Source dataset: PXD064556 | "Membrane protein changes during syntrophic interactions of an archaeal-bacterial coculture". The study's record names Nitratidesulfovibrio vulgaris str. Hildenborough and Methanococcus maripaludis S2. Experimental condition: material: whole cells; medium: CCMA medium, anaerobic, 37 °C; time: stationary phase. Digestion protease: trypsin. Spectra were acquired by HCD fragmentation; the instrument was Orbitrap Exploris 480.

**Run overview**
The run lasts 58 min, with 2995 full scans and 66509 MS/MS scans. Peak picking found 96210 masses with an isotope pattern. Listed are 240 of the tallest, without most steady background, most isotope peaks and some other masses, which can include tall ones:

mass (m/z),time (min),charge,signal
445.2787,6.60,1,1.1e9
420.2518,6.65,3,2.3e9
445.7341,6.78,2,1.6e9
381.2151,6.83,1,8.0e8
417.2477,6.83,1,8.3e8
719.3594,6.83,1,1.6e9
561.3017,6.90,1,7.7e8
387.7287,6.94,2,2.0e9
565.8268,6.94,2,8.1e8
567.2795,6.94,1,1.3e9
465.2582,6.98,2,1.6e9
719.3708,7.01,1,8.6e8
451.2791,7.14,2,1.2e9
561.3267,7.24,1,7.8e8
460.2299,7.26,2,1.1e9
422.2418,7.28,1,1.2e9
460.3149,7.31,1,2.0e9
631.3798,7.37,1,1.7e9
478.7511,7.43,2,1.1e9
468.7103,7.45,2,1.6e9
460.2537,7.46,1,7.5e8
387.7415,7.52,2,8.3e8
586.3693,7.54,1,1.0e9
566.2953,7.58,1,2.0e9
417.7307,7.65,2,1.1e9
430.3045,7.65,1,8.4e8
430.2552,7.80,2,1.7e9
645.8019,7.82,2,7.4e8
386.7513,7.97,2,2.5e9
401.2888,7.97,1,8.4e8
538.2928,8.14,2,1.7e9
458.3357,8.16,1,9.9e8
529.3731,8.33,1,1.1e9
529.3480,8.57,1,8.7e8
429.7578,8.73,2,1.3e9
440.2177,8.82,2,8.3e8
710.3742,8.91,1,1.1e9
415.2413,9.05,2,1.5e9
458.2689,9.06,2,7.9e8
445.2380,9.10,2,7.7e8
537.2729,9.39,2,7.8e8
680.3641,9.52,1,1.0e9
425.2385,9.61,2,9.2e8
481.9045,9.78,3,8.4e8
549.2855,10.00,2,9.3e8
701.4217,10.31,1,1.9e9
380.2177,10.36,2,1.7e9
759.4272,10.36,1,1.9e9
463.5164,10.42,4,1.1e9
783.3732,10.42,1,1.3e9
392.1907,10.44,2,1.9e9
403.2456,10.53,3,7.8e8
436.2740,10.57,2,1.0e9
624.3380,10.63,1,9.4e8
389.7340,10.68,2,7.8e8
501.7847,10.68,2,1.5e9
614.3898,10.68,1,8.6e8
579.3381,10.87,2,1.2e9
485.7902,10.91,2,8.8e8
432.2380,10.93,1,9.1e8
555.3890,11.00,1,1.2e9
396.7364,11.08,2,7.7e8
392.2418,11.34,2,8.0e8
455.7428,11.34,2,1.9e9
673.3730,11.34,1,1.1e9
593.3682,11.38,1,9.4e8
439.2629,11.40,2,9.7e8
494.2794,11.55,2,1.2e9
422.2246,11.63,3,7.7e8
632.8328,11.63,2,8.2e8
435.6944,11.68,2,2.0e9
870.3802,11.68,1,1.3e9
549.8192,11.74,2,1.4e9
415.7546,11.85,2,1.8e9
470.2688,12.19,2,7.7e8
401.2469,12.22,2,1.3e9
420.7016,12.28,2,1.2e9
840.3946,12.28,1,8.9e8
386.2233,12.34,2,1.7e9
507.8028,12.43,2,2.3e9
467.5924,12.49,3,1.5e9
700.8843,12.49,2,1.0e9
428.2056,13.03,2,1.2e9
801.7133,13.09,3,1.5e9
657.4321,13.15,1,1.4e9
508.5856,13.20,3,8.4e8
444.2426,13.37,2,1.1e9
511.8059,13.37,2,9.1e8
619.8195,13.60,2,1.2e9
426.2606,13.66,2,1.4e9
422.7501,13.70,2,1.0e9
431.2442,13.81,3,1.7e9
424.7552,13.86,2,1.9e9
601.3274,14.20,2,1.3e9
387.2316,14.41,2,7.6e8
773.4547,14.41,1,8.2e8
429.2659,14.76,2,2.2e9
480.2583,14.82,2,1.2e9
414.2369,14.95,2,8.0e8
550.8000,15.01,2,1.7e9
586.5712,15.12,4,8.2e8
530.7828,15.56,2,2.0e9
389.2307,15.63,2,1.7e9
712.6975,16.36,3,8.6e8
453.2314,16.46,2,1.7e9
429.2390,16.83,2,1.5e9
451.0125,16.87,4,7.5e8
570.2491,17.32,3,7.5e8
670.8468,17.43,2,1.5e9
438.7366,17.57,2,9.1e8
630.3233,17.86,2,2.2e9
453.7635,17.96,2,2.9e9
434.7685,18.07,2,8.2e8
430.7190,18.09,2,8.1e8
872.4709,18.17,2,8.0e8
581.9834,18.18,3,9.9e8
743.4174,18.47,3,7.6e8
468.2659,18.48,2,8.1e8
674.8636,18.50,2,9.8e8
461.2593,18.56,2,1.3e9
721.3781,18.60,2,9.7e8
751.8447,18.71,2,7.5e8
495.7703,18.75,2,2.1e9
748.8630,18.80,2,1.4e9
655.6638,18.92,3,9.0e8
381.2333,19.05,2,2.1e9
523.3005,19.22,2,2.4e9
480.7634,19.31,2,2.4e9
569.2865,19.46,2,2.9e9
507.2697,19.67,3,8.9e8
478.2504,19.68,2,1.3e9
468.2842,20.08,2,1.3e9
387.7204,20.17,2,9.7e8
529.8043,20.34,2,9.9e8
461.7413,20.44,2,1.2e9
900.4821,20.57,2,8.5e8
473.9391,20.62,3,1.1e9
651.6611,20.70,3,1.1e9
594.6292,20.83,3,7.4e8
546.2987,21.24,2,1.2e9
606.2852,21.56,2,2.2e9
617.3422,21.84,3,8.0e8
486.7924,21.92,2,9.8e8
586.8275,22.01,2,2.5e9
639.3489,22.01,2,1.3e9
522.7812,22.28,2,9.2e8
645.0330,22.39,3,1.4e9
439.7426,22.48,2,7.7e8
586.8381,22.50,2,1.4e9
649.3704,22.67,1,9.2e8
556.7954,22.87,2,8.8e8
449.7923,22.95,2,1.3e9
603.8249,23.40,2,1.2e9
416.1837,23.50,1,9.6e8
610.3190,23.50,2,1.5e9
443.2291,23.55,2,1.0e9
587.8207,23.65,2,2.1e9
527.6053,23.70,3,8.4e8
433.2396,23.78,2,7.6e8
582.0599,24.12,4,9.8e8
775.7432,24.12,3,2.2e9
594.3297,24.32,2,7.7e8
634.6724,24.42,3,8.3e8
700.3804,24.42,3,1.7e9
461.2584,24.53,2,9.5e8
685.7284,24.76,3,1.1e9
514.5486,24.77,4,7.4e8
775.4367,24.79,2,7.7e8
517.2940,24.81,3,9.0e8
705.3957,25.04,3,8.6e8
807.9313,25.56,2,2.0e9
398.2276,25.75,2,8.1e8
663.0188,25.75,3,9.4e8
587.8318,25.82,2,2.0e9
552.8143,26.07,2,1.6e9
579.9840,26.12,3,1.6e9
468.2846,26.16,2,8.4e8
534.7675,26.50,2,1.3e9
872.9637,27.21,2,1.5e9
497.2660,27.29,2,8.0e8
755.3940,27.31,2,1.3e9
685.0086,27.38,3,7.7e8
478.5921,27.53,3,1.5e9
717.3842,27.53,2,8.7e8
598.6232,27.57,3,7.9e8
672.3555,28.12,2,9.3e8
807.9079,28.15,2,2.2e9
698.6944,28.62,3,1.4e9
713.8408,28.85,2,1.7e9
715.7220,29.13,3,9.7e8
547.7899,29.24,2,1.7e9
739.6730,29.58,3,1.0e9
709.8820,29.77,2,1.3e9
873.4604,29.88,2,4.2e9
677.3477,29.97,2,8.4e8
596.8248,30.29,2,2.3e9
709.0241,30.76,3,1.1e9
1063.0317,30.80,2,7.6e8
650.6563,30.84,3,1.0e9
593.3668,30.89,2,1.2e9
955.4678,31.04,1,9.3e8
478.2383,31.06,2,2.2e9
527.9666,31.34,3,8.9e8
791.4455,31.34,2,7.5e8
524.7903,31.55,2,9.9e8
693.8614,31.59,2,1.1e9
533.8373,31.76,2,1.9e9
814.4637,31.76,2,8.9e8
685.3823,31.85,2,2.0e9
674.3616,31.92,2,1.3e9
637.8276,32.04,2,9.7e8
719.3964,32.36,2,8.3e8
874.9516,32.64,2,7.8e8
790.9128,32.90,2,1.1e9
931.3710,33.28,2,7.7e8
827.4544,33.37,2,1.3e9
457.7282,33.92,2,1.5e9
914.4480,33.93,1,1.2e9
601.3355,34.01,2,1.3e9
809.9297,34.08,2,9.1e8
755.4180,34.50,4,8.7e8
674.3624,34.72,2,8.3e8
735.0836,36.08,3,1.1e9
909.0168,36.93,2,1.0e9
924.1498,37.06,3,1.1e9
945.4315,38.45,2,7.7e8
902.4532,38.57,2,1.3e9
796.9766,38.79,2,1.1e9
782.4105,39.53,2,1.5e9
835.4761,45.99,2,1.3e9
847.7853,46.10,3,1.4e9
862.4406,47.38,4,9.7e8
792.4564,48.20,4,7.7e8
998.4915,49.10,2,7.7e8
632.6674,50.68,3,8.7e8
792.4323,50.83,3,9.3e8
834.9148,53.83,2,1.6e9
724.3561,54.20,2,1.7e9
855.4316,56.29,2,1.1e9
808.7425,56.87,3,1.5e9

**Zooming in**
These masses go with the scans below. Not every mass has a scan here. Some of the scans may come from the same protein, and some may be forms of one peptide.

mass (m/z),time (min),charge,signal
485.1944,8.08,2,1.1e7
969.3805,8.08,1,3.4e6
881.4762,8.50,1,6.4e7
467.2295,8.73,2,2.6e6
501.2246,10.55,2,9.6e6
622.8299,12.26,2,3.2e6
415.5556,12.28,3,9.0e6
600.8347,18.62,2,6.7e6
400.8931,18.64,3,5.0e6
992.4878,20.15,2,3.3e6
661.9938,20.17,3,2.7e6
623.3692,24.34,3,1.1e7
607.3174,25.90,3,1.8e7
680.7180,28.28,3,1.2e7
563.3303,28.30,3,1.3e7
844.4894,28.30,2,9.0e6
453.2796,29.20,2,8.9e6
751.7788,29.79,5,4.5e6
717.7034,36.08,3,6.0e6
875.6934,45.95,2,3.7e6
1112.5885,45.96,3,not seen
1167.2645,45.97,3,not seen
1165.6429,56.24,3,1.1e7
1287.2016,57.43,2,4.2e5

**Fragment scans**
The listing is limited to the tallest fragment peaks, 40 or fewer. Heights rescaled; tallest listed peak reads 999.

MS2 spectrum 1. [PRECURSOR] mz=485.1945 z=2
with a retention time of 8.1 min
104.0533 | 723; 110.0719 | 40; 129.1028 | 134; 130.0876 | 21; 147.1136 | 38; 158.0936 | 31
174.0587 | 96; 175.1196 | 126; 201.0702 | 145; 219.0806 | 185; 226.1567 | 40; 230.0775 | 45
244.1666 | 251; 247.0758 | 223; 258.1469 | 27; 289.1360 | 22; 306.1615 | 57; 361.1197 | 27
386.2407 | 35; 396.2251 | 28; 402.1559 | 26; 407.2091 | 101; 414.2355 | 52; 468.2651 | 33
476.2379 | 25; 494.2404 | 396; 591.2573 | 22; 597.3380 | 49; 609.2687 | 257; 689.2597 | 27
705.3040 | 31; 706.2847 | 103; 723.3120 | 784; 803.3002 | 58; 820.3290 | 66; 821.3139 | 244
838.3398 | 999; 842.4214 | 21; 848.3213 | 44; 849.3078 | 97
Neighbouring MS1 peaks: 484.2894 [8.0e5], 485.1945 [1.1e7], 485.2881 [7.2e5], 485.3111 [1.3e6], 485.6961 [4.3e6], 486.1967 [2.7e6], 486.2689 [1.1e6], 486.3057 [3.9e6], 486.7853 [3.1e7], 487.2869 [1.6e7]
Fragment assignments: y1 +R = 175.1196, y2 +M = 306.1615, y3 +T = 407.2091, y4 +S = 494.2404, y5 +D = 609.2687, y6 +N = 723.3120, y7 +D = 838.3398, b2 +MD = 247.0758, b3 +N = 361.1197, y1-NH3 = 158.0936, y2-NH3 = 289.1360, y5-H2O = 591.2573, y6-H2O = 705.3040, y6-NH3 = 706.2847, y7-H2O = 820.3290, y7-NH3 = 821.3139, a2 = 219.0806, int. DN = 230.0775, imm M = 104.0533
Best candidate: MDNDSTMR
Reliability: near certain
Source protein: Pyrazinamidase/nicotinamidase (pncA, Q725H8, Nitratidesulfovibrio vulgaris)

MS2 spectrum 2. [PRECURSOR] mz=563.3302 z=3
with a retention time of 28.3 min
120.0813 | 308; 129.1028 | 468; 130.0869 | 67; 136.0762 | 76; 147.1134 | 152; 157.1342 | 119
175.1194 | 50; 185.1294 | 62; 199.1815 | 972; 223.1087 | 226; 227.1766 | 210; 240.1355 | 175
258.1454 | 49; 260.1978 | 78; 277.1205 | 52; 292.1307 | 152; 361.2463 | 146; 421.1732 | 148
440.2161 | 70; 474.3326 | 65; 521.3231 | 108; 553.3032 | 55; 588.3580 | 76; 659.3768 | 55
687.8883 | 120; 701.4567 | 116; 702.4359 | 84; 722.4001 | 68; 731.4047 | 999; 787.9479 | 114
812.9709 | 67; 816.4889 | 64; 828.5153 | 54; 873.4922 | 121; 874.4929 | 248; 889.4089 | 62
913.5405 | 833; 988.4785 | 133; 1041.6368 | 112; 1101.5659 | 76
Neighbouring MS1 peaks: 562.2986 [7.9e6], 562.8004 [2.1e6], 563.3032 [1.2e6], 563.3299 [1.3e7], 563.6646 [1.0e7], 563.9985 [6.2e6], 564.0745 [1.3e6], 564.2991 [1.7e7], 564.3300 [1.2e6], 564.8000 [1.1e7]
Fragment assignments: y1 +K = 147.1134, y2 +L = 260.1978, y3 +T = 361.2463, y4 +I = 474.3326, y7 +AGV = 701.4567, y8 +D = 816.4889, y9 +P = 913.5405, y10 +K = 1041.6368, y10++ = 521.3231, y12++ +FE = 659.3768, y13++ +G = 687.8883, y14++ +S = 731.4047, y15++ +I = 787.9479, b2 +LI = 227.1766, y1-H2O = 129.1028, y1-NH3 = 130.0869, y14-H2O++ = 722.4001, a2 = 199.1815, int. EK-H2O = 240.1355, int. EK = 258.1454, int. FE = 277.1205, int. SGF = 292.1307, int. SGFE = 421.1732, int. PDAGV = 440.2161, int. PDAGVI = 553.3032, imm F = 120.0813
Best candidate: LISGFEKPDAGVITLK
Reliability: near certain
Source protein: Spermidine/putrescine import ATP-binding protein PotA (potA, Q72FW5, Nitratidesulfovibrio vulgaris)

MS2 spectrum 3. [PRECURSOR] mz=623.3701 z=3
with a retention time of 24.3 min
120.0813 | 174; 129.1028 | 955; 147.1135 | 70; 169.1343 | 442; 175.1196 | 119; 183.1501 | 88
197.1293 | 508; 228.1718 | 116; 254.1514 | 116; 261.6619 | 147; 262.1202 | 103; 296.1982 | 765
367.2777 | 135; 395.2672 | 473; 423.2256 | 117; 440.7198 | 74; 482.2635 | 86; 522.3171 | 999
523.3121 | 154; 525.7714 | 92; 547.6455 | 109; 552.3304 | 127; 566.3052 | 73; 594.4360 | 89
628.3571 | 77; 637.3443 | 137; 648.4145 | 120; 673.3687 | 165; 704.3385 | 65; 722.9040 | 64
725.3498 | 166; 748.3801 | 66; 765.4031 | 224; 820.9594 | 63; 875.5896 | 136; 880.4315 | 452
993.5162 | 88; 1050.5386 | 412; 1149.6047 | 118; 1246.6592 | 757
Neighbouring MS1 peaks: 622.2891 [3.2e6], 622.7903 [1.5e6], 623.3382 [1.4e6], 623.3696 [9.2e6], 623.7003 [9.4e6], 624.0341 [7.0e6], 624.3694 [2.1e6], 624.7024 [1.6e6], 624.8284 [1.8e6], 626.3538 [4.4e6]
Fragment assignments: y1 +R = 175.1196, y4 +PHI = 522.3171, y4++ = 261.6619, y5 +D = 637.3443, y6 +Q = 765.4031, y7 +D = 880.4315, y7++ = 440.7198, y8 +I = 993.5162, y9 +G = 1050.5386, y9++ = 525.7714, y10 +V = 1149.6047, y11 +P = 1246.6592, y12++ +V = 673.3687, y13++ +V = 722.9040, y15++ +PV = 820.9594, y15+++ = 547.6455, b2 +KV = 228.1718, y6-NH3 = 748.3801, y10-H2O++ = 566.3052, int. VP-CO = 169.1343, int. VP = 197.1293, int. PVG = 254.1514, int. VPV = 296.1982, int. VPVV = 395.2672, int. PVGID = 482.2635
Best candidate: KVPVVVPVGIDQDPHIR
Reliability: near certain
Source protein: Tryptophan--tRNA ligase (trpS, Q6LWW2, Methanococcus maripaludis)

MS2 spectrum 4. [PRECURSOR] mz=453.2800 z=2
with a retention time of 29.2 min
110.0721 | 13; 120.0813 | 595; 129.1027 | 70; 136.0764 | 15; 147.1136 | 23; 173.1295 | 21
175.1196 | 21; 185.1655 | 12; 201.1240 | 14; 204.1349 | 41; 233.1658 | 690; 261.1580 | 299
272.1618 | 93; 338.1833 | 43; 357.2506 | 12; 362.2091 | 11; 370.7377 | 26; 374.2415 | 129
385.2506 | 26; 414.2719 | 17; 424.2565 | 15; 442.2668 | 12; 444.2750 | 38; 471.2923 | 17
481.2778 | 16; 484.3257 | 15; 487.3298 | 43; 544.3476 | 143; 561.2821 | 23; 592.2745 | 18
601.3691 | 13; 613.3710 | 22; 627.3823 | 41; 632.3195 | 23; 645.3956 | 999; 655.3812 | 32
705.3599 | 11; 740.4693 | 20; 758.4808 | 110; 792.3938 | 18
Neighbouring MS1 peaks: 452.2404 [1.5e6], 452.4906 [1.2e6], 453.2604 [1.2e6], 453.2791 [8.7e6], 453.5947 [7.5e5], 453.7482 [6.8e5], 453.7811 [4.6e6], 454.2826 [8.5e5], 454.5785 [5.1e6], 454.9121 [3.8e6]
Fragment assignments: y1 +K = 147.1136, y2 +G = 204.1349, y4 +LG = 374.2415, y5 +L = 487.3298, y6 +G = 544.3476, y8 +IT = 758.4808, b2 +FI = 261.1580, b3 +T = 362.2091, b6 +GLL = 645.3956, y1-H2O = 129.1027, y8-H2O = 740.4693, y8-H2O++ = 370.7377, a2 = 233.1658, prec-H2O++ = 444.2750, int. ITG = 272.1618, imm F = 120.0813
Best candidate: FITGLLGGK
Reliability: near certain
Source protein: Tryptophan--tRNA ligase (trpS, Q6LWW2, Methanococcus maripaludis)

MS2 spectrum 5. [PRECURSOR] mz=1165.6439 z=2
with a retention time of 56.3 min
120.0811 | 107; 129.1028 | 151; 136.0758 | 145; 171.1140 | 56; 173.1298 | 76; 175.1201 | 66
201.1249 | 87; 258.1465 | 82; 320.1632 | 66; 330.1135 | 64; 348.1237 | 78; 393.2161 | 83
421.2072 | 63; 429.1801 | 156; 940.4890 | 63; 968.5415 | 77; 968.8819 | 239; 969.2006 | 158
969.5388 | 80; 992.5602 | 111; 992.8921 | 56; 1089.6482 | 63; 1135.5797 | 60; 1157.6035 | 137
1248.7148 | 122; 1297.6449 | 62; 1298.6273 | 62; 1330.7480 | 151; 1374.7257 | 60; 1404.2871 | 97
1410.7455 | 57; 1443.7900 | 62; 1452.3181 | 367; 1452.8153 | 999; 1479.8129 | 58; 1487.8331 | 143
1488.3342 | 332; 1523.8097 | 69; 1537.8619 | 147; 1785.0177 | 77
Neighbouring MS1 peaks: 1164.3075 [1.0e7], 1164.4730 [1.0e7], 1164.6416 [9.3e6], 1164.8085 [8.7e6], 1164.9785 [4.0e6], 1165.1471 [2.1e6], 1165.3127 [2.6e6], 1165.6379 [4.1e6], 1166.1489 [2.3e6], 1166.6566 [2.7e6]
Fragment assignments: y8 = 940.4890, y11 +LDE = 1297.6449, y12 +L = 1410.7455, y13 +L = 1523.8097, b2 +AV = 171.1140, b14 = 1487.8331, y1-H2O = 129.1028, imm F = 120.0811, imm Y = 136.0758
Best candidate: AVVNNPLVLLLDEPFSALDYK
Reliability: very likely
Source protein: Spermidine/putrescine import ATP-binding protein PotA (potA, Q72FW5, Nitratidesulfovibrio vulgaris)

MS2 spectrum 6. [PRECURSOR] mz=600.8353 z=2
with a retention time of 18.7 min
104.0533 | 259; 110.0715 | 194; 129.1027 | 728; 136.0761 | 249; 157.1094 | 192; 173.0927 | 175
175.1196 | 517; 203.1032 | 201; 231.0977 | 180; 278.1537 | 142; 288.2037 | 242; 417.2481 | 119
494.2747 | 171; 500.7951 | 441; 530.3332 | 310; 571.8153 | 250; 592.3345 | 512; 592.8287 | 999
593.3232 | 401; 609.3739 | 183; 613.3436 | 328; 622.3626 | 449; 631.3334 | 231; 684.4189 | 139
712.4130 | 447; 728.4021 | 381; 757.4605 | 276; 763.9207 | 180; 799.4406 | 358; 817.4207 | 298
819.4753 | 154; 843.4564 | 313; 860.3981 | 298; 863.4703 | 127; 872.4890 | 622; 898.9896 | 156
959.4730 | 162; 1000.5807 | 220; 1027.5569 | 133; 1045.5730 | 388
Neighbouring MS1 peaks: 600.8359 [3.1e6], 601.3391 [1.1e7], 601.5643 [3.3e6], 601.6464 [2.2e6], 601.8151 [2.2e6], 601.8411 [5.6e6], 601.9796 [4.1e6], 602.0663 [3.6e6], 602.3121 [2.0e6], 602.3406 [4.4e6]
Fragment assignments: y1 +R = 175.1196, y2 +L = 288.2037, y3 +E = 417.2481, y4 +I = 530.3332, y6 +NI = 757.4605, y7 +D = 872.4890, y8 +K = 1000.5807, y8++ = 500.7951, y1-H2O = 157.1094, a2 = 173.0927
Best candidate: AEKDNIIELR
Reliability: near certain
Source protein: Spermidine/putrescine import ATP-binding protein PotA (potA, Q72FW5, Nitratidesulfovibrio vulgaris)
Likely also present: RLNATGVMVNDHTAFR [z=3] - y4 = 494.2747, b6 = 613.3436, y5 = 631.3334, b7 = 712.4130, b8 = 843.4564, y8 = 959.4730

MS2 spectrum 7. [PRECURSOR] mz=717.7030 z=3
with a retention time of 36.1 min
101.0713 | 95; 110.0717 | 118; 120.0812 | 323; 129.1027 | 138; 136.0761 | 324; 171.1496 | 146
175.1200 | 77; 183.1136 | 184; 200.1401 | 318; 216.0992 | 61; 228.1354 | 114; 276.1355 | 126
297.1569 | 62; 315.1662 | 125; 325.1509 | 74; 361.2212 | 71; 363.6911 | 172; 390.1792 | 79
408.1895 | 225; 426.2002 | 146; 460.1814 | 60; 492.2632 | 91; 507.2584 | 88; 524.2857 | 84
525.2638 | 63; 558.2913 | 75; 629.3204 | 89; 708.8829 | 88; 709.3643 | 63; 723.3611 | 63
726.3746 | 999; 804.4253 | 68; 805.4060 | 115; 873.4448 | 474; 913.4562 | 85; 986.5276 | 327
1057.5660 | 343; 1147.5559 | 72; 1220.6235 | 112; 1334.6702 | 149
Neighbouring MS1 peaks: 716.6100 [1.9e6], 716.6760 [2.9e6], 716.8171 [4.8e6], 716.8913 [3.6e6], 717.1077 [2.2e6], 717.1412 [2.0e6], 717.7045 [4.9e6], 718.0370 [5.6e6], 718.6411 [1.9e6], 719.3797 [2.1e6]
Fragment assignments: y1 +R = 175.1200, y3 +SV = 361.2212, y4 +M = 492.2632, y5 +H = 629.3204, y5++ = 315.1662, y6 +P = 726.3746, y6++ = 363.6911, y7 +F = 873.4448, y8 +L = 986.5276, y9 +A = 1057.5660, y10 +Y = 1220.6235, y11 +N = 1334.6702, y13++ +FQ = 805.4060, b2 +QV = 228.1354, y12-NH3++ = 723.3611, b3-NH3 = 325.1509, b4-NH3 = 426.2002, b5-H2O = 524.2857, b5-NH3 = 525.2638, b8-H2O = 913.4562, b10-H2O = 1147.5559, a1 = 101.0713, a2 = 200.1401, int. NT = 216.0992, int. FQ = 276.1355, int. FQN = 390.1792, imm H = 110.0717, imm F = 120.0812, imm Y = 136.0761
Best candidate: QVNTVFQNYALFPHMSVR
Reliability: near certain
Source protein: Spermidine/putrescine import ATP-binding protein PotA (potA, Q72FW5, Nitratidesulfovibrio vulgaris)

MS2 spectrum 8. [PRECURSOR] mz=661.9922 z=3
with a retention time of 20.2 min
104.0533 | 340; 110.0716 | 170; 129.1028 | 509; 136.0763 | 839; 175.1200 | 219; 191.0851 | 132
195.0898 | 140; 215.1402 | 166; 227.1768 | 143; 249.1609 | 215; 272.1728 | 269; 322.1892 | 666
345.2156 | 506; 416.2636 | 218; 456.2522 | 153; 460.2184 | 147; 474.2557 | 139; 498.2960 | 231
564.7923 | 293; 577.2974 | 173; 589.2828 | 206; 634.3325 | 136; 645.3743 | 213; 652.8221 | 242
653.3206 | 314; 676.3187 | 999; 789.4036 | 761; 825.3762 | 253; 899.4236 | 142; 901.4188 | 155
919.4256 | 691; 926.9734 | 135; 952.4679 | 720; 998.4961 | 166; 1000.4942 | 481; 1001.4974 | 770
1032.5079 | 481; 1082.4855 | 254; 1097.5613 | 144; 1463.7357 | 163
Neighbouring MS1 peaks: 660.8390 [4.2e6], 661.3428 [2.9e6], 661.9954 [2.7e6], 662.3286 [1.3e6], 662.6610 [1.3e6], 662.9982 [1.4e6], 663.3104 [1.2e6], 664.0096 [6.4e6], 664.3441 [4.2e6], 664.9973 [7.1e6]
Fragment assignments: y3 +PTK = 345.2156, y4 +E = 474.2557, y5 +D = 589.2828, y6 +S = 676.3187, y7 +L = 789.4036, y8 +Y = 952.4679, y13 = 1463.7357, y17++ = 926.9734, b9 = 919.4256, b9++ = 460.2184, b10 +I = 1032.5079, y1-H2O = 129.1028, y4-H2O = 456.2522, b9-H2O = 901.4188, a2 = 191.0851, imm M = 104.0533, imm Y = 136.0763
Best candidate: MSSSKPETAIYLSDEPTK
Reliability: near certain
Source protein: Tryptophan--tRNA ligase (trpS, Q6LWW2, Methanococcus maripaludis)

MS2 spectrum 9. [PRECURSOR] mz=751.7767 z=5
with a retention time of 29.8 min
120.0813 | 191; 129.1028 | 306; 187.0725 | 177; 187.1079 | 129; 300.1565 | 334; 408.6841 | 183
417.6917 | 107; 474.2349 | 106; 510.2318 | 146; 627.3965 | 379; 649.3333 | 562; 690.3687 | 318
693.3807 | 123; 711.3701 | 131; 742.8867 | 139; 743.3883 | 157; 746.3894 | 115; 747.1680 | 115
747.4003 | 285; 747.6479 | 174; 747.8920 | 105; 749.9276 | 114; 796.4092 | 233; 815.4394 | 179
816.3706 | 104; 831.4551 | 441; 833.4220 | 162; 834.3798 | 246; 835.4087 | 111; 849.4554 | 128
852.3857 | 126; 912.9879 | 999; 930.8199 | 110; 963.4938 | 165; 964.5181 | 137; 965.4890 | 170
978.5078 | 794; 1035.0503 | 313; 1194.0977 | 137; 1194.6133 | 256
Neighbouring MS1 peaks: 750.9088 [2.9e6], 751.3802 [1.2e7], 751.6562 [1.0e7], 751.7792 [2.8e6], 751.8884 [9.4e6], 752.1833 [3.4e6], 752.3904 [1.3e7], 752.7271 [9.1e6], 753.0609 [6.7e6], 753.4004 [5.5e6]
Fragment assignments: y8 = 964.5181, y14++ = 815.4394, y21++ = 1194.0977, y21+++ = 796.4092, b5 = 510.2318, b9 = 852.3857, y1-H2O = 129.1028, b9-H2O = 834.3798, b9-H2O++ = 417.6917, b10-H2O++ = 474.2349, imm F = 120.0813
Best candidate: HVASDPASSLFGAQGGMIDFHPDVEPKPHHLVFSK
Reliability: toss-up
Source protein: Pyrazinamidase/nicotinamidase (pncA, Q725H8, Nitratidesulfovibrio vulgaris), if the peptide is right

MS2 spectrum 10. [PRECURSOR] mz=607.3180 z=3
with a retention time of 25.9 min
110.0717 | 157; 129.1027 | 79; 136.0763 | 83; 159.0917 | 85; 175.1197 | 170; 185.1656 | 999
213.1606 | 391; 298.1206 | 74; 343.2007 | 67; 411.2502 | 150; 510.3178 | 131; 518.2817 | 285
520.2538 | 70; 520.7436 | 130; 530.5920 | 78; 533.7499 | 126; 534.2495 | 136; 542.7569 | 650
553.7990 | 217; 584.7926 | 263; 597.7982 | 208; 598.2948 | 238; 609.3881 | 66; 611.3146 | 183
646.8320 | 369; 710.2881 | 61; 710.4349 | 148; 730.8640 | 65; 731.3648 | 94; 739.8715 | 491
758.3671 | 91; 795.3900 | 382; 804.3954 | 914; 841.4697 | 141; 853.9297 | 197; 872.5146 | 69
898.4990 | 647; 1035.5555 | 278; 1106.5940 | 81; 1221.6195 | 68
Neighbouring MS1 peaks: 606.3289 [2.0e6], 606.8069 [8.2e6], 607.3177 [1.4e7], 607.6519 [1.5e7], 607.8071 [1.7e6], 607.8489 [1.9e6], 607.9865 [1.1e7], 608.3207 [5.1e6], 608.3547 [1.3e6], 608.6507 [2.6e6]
Fragment assignments: y1 +R = 175.1197, y3 +HV = 411.2502, y4 +V = 510.3178, y5 +V = 609.3881, y6 +T = 710.4349, y7 +M = 841.4697, y8 +G = 898.4990, y9 +H = 1035.5555, y9++ = 518.2817, y10 +A = 1106.5940, y10++ = 553.7990, y11 +D = 1221.6195, y11++ = 611.3146, y12++ +A = 646.8320, y13++ +W = 739.8715, y14++ +E = 804.3954, y15++ +V = 853.9297, b2 +LV = 213.1606, y13-H2O++ = 730.8640, y13-NH3++ = 731.3648, y14-H2O++ = 795.3900, a2 = 185.1656, imm H = 110.0717, imm W = 159.0917
Best candidate: LVEWADAHGMTVVHVR
Reliability: near certain
Source protein: Pyrazinamidase/nicotinamidase (pncA, Q725H8, Nitratidesulfovibrio vulgaris)

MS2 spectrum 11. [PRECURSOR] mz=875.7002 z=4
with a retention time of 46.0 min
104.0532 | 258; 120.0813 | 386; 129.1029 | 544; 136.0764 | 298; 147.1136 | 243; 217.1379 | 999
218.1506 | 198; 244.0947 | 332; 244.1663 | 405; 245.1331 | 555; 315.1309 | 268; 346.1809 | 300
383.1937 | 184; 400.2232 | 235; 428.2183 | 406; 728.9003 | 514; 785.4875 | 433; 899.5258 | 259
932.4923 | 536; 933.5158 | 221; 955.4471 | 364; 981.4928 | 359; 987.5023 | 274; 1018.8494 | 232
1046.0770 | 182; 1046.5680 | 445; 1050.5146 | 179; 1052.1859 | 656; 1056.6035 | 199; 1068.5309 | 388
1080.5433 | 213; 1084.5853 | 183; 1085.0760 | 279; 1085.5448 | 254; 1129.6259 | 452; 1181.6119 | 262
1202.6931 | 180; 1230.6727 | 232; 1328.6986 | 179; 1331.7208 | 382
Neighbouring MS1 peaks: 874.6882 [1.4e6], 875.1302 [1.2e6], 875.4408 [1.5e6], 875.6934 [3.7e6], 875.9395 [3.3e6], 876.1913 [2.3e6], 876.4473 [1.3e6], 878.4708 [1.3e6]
Fragment assignments: y1 +K = 147.1136, y7 = 785.4875, y8 +N = 899.5258, y11 +FGV = 1202.6931, y28+++ = 1085.5448, b2 +MI = 245.1331, b3 +T = 346.1809, y1-H2O = 129.1029, a2 = 217.1379, imm M = 104.0532, imm F = 120.0813, imm Y = 136.0764
Best candidate: MITPWDVSDDLDYKKTMEQFGVNPISEIVK with an M+1 precursor
Reliability: toss-up
Source protein: Tryptophan--tRNA ligase (trpS, Q6LWW2, Methanococcus maripaludis), if the peptide is right

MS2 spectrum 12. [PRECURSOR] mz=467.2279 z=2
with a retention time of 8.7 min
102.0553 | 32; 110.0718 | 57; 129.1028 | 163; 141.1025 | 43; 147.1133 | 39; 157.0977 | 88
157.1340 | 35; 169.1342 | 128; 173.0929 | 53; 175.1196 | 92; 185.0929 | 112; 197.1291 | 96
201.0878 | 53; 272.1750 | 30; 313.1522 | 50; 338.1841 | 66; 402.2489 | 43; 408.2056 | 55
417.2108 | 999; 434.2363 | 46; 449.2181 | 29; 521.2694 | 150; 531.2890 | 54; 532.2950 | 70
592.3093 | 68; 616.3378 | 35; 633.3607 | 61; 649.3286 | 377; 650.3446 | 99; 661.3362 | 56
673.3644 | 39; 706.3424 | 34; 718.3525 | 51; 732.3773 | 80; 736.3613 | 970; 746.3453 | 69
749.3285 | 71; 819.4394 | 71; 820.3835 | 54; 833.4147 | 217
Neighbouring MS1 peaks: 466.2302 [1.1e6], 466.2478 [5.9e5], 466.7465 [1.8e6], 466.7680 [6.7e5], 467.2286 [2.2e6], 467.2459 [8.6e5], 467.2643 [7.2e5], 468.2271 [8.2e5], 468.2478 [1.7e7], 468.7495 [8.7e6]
Fragment assignments: y1 +K = 147.1133, y7 = 749.3285, y1-H2O = 129.1028, a2 = 157.1340
Best candidate: IADAMNNGK
Reliability: very likely
Source protein: Tryptophan--tRNA ligase (trpS, Q6LWW2, Methanococcus maripaludis)

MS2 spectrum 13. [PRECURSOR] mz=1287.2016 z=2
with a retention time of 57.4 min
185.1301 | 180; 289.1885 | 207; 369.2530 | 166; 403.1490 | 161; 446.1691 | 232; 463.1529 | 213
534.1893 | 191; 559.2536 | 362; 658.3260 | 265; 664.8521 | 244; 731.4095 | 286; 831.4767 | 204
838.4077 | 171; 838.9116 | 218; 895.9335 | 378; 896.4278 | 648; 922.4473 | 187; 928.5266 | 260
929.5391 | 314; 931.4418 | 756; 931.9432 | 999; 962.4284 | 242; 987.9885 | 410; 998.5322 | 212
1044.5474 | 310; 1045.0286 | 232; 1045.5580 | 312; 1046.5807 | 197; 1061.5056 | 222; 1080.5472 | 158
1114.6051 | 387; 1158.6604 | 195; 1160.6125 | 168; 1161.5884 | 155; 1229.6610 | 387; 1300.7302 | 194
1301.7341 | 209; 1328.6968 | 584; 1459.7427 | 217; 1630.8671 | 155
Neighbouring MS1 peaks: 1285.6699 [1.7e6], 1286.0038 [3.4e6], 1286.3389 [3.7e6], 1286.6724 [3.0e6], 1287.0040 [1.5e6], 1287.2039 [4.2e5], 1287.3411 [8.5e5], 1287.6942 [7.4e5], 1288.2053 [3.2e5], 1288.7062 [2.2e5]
Fragment assignments: b11 = 1114.6051, b13 +DV = 1328.6968, b13++ = 664.8521, b14 +M = 1459.7427, b16++ +DT = 838.4077, b17++ +D = 895.9335, b18++ +A = 931.4418, b19++ +I = 987.9885, b18-H2O++ = 922.4473, int. LAAL = 369.2530, int. DTDA = 403.1490, int. MDTD = 463.1529, b16++ 13C = 838.9116, b17++ 13C = 896.4278, b18++ 13C = 931.9432
Best candidate: NALAALADRFADVMDTDAIIALAIV
Reliability: very likely
Source protein: Pyrazinamidase/nicotinamidase (pncA, Q725H8, Nitratidesulfovibrio vulgaris)

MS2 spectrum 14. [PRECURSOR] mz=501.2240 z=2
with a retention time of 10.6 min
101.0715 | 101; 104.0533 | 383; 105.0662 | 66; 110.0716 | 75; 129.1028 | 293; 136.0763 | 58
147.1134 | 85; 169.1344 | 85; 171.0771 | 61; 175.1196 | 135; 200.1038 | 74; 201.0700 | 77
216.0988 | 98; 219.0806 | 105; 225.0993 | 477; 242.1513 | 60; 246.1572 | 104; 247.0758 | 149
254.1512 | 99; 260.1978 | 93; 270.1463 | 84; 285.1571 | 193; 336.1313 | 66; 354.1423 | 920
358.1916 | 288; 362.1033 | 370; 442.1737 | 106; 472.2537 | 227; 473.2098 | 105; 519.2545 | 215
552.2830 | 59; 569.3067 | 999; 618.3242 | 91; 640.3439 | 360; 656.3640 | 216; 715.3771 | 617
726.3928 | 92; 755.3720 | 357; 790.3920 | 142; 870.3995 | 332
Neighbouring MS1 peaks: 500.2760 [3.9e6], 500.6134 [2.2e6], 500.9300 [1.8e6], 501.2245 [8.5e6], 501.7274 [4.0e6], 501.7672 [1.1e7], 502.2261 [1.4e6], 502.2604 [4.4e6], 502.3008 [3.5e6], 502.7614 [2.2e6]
Fragment assignments: y1 +R = 175.1196, y2 +A = 246.1572, y4 +PE = 472.2537, y5 +P = 569.3067, y5++ = 285.1571, y6 +A = 640.3439, y7 +D = 755.3720, y8 +D = 870.3995, b2 +MD = 247.0758, b3 +D = 362.1033, y5-NH3 = 552.2830, a2 = 219.0806, imm M = 104.0533
Best candidate: MDDAPPEAR
Reliability: near certain
Source protein: Spermidine/putrescine import ATP-binding protein PotA (potA, Q72FW5, Nitratidesulfovibrio vulgaris)

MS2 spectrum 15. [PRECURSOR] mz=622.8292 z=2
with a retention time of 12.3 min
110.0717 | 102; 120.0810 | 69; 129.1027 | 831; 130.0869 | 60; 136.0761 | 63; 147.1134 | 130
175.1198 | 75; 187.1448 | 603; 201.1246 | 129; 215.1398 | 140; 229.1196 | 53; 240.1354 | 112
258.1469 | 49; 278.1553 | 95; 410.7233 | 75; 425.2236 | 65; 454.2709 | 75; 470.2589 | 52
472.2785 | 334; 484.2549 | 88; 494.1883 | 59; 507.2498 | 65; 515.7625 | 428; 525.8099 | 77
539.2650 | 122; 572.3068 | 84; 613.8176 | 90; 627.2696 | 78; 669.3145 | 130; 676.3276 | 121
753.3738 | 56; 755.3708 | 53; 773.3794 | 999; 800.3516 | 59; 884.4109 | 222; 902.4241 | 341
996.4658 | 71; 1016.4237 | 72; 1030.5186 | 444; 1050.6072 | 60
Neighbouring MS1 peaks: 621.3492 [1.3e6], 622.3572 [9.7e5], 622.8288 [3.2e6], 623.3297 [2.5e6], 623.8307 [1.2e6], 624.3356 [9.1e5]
Fragment assignments: y1 +K = 147.1134, y2 +M = 278.1553, y3 +F = 425.2236, y4 +N = 539.2650, y5 +H = 676.3276, y6 +P = 773.3794, y7 +E = 902.4241, y8 +K = 1030.5186, y8++ = 515.7625, y9++ +L = 572.3068, b2 +TL = 215.1398, b4 +KE = 472.2785, b7++ +PHN = 410.7233, b8++ +F = 484.2549, y1-H2O = 129.1027, y1-NH3 = 130.0869, y7-H2O = 884.4109, y8-NH3++ = 507.2498, b4-H2O = 454.2709, a2 = 187.1448, prec-H2O++ = 613.8176, int. KE-H2O = 240.1354, int. KE = 258.1469, int. PHNFM = 627.2696, imm H = 110.0717, imm F = 120.0810
Best candidate: TLKEPHNFMK
Reliability: near certain
Source protein: Tryptophan--tRNA ligase (trpS, Q6LWW2, Methanococcus maripaludis)

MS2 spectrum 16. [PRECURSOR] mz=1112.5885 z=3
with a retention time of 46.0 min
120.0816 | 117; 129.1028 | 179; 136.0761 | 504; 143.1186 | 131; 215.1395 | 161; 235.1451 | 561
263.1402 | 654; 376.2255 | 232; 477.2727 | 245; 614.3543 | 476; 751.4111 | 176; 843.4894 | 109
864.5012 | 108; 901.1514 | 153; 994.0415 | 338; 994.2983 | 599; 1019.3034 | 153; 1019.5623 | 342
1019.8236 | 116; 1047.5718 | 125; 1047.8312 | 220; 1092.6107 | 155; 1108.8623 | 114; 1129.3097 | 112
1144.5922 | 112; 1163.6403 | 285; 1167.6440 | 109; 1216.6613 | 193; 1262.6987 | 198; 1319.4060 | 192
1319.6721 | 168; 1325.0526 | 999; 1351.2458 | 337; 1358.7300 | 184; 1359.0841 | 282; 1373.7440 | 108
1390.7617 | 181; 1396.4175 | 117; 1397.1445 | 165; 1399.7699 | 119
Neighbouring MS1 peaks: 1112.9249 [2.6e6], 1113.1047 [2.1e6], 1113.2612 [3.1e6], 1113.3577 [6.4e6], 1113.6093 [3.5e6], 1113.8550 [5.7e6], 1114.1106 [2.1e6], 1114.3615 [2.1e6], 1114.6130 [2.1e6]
Fragment assignments: y5 = 614.3543, y6 +H = 751.4111, y7 +L = 864.5012, y9 +DI = 1092.6107, y10 +A = 1163.6403, y11 +V = 1262.6987, y12 +Q = 1390.7617, y15++ +PVV = 843.4894, y26++ = 1399.7699, y1-H2O = 129.1028, y12-NH3 = 1373.7440, a2 = 143.1186, imm F = 120.0816, imm Y = 136.0761
Best candidate: GIYGFSGETNIGHVFAPVVQVADILHPQLEK
Reliability: very likely
Source protein: Tryptophan--tRNA ligase (trpS, Q6LWW2, Methanococcus maripaludis)

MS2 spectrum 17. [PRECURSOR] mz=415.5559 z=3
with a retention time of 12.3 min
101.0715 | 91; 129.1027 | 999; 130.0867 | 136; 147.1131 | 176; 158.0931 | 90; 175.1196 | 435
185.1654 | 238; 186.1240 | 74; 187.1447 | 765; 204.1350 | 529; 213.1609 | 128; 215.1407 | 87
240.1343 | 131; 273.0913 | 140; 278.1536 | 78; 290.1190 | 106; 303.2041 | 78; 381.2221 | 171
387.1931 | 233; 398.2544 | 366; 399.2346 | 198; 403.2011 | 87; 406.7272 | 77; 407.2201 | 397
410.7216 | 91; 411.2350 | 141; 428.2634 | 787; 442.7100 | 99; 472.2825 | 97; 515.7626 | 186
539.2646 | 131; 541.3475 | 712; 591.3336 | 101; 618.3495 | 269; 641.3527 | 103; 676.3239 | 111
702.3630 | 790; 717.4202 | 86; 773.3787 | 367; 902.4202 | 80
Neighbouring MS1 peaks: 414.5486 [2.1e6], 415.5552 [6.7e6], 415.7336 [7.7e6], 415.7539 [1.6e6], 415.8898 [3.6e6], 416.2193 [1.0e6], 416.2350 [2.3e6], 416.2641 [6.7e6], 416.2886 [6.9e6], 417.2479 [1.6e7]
Same neutral mass as scan 15, in a different charge state and at about the same time. The peaks in common include that scan's b7++, y1, y2, y4, y5, y6, y7 and y8++.
Fragment assignments: y1 +K = 147.1131, y2 +M = 278.1536, y4 +NF = 539.2646, y5 +H = 676.3239, y6 +P = 773.3787, y6++ = 387.1931, y7 +E = 902.4202, y8++ +K = 515.7626, b2 +TL = 215.1407, b4 +KE = 472.2825, b7++ +PHN = 410.7216, y1-H2O = 129.1027, y1-NH3 = 130.0867, y7-H2O++ = 442.7100, a2 = 187.1447
Best candidate: TLKEPHNFMK
Reliability: near certain
Source protein: Tryptophan--tRNA ligase (trpS, Q6LWW2, Methanococcus maripaludis)

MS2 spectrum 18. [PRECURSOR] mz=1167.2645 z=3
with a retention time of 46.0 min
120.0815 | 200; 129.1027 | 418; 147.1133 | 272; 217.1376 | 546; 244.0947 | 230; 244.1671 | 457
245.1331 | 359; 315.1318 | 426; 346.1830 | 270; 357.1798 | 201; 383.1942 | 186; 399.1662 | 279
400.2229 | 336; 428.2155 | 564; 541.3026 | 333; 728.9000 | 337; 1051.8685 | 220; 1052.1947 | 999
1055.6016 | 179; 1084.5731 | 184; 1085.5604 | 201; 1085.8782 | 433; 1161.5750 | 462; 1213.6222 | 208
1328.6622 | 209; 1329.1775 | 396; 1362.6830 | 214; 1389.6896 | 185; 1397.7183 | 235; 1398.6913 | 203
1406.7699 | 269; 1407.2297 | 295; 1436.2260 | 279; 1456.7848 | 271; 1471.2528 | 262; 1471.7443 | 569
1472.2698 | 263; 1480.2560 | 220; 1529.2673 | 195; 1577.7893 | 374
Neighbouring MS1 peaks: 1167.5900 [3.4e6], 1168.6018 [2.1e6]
Fragment assignments: y1 +K = 147.1133, y10 = 1055.6016, y23++ = 1328.6622, b2 +MI = 245.1331, b3 +T = 346.1830, y1-H2O = 129.1027, a2 = 217.1376, imm F = 120.0815
Best candidate: MITPWDVSDDLDYKKTMEQFGVNPISEIVK with an M+1 precursor
Reliability: toss-up
Alternative assignments: MITPWDVSDDLDYKKTMEQ(+0.98)FGVNPISEIVK (long shot)
The extra dalton could be deamidation or an isotope peak.
Source protein: Tryptophan--tRNA ligase (trpS, Q6LWW2, Methanococcus maripaludis), if the peptide is right

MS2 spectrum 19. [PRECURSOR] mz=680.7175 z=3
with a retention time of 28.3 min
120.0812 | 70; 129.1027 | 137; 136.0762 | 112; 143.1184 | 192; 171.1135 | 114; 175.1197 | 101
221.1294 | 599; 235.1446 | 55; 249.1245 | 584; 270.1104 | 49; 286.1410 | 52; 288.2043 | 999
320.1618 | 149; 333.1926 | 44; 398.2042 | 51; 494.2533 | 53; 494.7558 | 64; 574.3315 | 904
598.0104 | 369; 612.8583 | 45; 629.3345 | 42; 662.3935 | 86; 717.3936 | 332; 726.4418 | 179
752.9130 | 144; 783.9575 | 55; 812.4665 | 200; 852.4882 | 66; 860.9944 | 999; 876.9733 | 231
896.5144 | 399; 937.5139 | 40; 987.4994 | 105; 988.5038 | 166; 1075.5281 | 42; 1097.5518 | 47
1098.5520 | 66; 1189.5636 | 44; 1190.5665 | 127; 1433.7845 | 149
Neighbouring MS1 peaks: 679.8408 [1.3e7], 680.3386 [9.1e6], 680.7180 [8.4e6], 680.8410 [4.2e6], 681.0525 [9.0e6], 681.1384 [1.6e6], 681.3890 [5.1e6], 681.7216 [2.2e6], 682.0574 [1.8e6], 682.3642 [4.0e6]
Fragment assignments: y1 +R = 175.1197, y2 +L = 288.2043, y5 +PED = 629.3345, y10++ = 612.8583, y11++ +V = 662.3935, y12++ +K = 726.4418, y13++ +D = 783.9575, y14++ +G = 812.4665, y15++ +P = 860.9944, y15+++ = 574.3315, y16++ +A = 896.5144, y16+++ = 598.0104, b2 +TF = 249.1245, b3 +A = 320.1618, b16++ = 876.9733, a2 = 221.1294, int. PGD = 270.1104, int. PGDK = 398.2042, imm F = 120.0812
Best candidate: TFAPGDKVNVLLRPEDLR
Reliability: near certain
Source protein: Spermidine/putrescine import ATP-binding protein PotA (potA, Q72FW5, Nitratidesulfovibrio vulgaris)

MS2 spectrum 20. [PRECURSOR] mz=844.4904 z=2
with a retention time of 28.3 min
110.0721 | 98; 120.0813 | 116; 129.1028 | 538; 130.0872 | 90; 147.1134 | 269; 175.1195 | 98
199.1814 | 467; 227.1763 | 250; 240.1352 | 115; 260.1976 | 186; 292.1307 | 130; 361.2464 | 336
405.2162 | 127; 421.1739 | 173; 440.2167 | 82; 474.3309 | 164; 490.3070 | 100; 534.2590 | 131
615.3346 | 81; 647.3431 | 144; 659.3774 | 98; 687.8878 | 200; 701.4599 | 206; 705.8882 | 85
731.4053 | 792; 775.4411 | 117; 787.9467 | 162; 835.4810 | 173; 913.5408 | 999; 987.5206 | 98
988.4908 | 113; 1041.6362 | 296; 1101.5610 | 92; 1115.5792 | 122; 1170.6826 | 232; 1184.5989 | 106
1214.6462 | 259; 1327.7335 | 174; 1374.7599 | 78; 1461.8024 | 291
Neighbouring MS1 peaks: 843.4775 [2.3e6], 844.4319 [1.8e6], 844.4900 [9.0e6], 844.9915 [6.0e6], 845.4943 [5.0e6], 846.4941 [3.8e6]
Same neutral mass as scan 2, in a different charge state and at about the same time. Shared peaks include that scan's y4, y7, y9, y10, y12++, y13++, y14++ and y15++.
Fragment assignments: y1 +K = 147.1134, y2 +L = 260.1976, y3 +T = 361.2464, y4 +I = 474.3309, y7 +AGV = 701.4599, y9 +PD = 913.5408, y10 +K = 1041.6362, y11 +E = 1170.6826, y12++ +F = 659.3774, y13 +G = 1374.7599, y13++ = 687.8878, y14 +S = 1461.8024, y14++ = 731.4053, y15++ +I = 787.9467, b2 +LI = 227.1763, b6 = 647.3431, b7 +K = 775.4411, b9 +PD = 987.5206, b11 +AG = 1115.5792, b12 +V = 1214.6462, b13 +I = 1327.7335, y1-H2O = 129.1028, y1-NH3 = 130.0872, b14-H2O++ = 705.8882, a2 = 199.1814, prec-H2O++ = 835.4810, int. SGF = 292.1307, int. FEK = 405.2162, int. SGFE = 421.1739, int. PDAGV = 440.2167, imm F = 120.0813
Best candidate: LISGFEKPDAGVITLK
Reliability: near certain
Source protein: Spermidine/putrescine import ATP-binding protein PotA (potA, Q72FW5, Nitratidesulfovibrio vulgaris)

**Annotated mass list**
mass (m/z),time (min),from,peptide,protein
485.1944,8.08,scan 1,MDNDSTMR,pncA
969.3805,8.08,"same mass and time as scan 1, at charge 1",MDNDSTMR,pncA
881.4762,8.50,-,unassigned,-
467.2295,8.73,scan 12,IADAMNNGK,trpS
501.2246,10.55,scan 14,MDDAPPEAR,potA
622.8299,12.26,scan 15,TLKEPHNFMK,trpS
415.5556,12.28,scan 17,TLKEPHNFMK,trpS
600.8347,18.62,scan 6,AEKDNIIELR,potA
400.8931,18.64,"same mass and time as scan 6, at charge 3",AEKDNIIELR,potA
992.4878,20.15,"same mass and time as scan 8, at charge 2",MSSSKPETAIYLSDEPTK,trpS
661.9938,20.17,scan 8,MSSSKPETAIYLSDEPTK,trpS
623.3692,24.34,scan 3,KVPVVVPVGIDQDPHIR,trpS
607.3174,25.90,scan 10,LVEWADAHGMTVVHVR,pncA
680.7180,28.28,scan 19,TFAPGDKVNVLLRPEDLR,potA
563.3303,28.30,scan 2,LISGFEKPDAGVITLK,potA
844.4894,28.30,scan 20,LISGFEKPDAGVITLK,potA
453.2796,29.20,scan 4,FITGLLGGK,trpS
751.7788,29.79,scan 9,HVASDPASSLFGAQGGMIDFHPDVEPKPHHLVFSK (uncertain),"pncA, if the peptide is right"
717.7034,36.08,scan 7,QVNTVFQNYALFPHMSVR,potA
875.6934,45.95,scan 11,MITPWDVSDDLDYKKTMEQFGVNPISEIVK with an M+1 precursor (uncertain),"trpS, if the peptide is right"
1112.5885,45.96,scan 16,GIYGFSGETNIGHVFAPVVQVADILHPQLEK,trpS
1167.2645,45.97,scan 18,MITPWDVSDDLDYKKTMEQFGVNPISEIVK with an M+1 precursor (only a guess),"trpS, if the peptide is right"
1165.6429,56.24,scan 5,AVVNNPLVLLLDEPFSALDYK,potA
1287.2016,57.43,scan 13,NALAALADRFADVMDTDAIIALAIV,pncA

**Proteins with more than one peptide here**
- Scans 1, 10 and 13: 3 peptides of Pyrazinamidase/nicotinamidase (pncA, Q725H8, Nitratidesulfovibrio vulgaris). These scans cover residues 1-8, 55-70 and 182-206 of its 206 residues. Scan 9 may belong here too.
- Scans 2, 5, 6, 7, 14, 19 and 20: 6 peptides of Spermidine/putrescine import ATP-binding protein PotA (potA, Q72FW5, Nitratidesulfovibrio vulgaris). These scans cover residues 2-11, 52-67, 71-97, 151-171 and 273-290 of its 368 residues.
- Scans 3, 4, 8, 12, 15, 16 and 17: 6 peptides of Tryptophan--tRNA ligase (trpS, Q6LWW2, Methanococcus maripaludis). These scans cover residues 31-40, 53-61, 167-214 and 238-264 of its 358 residues. Scans 11 and 18 may belong here too.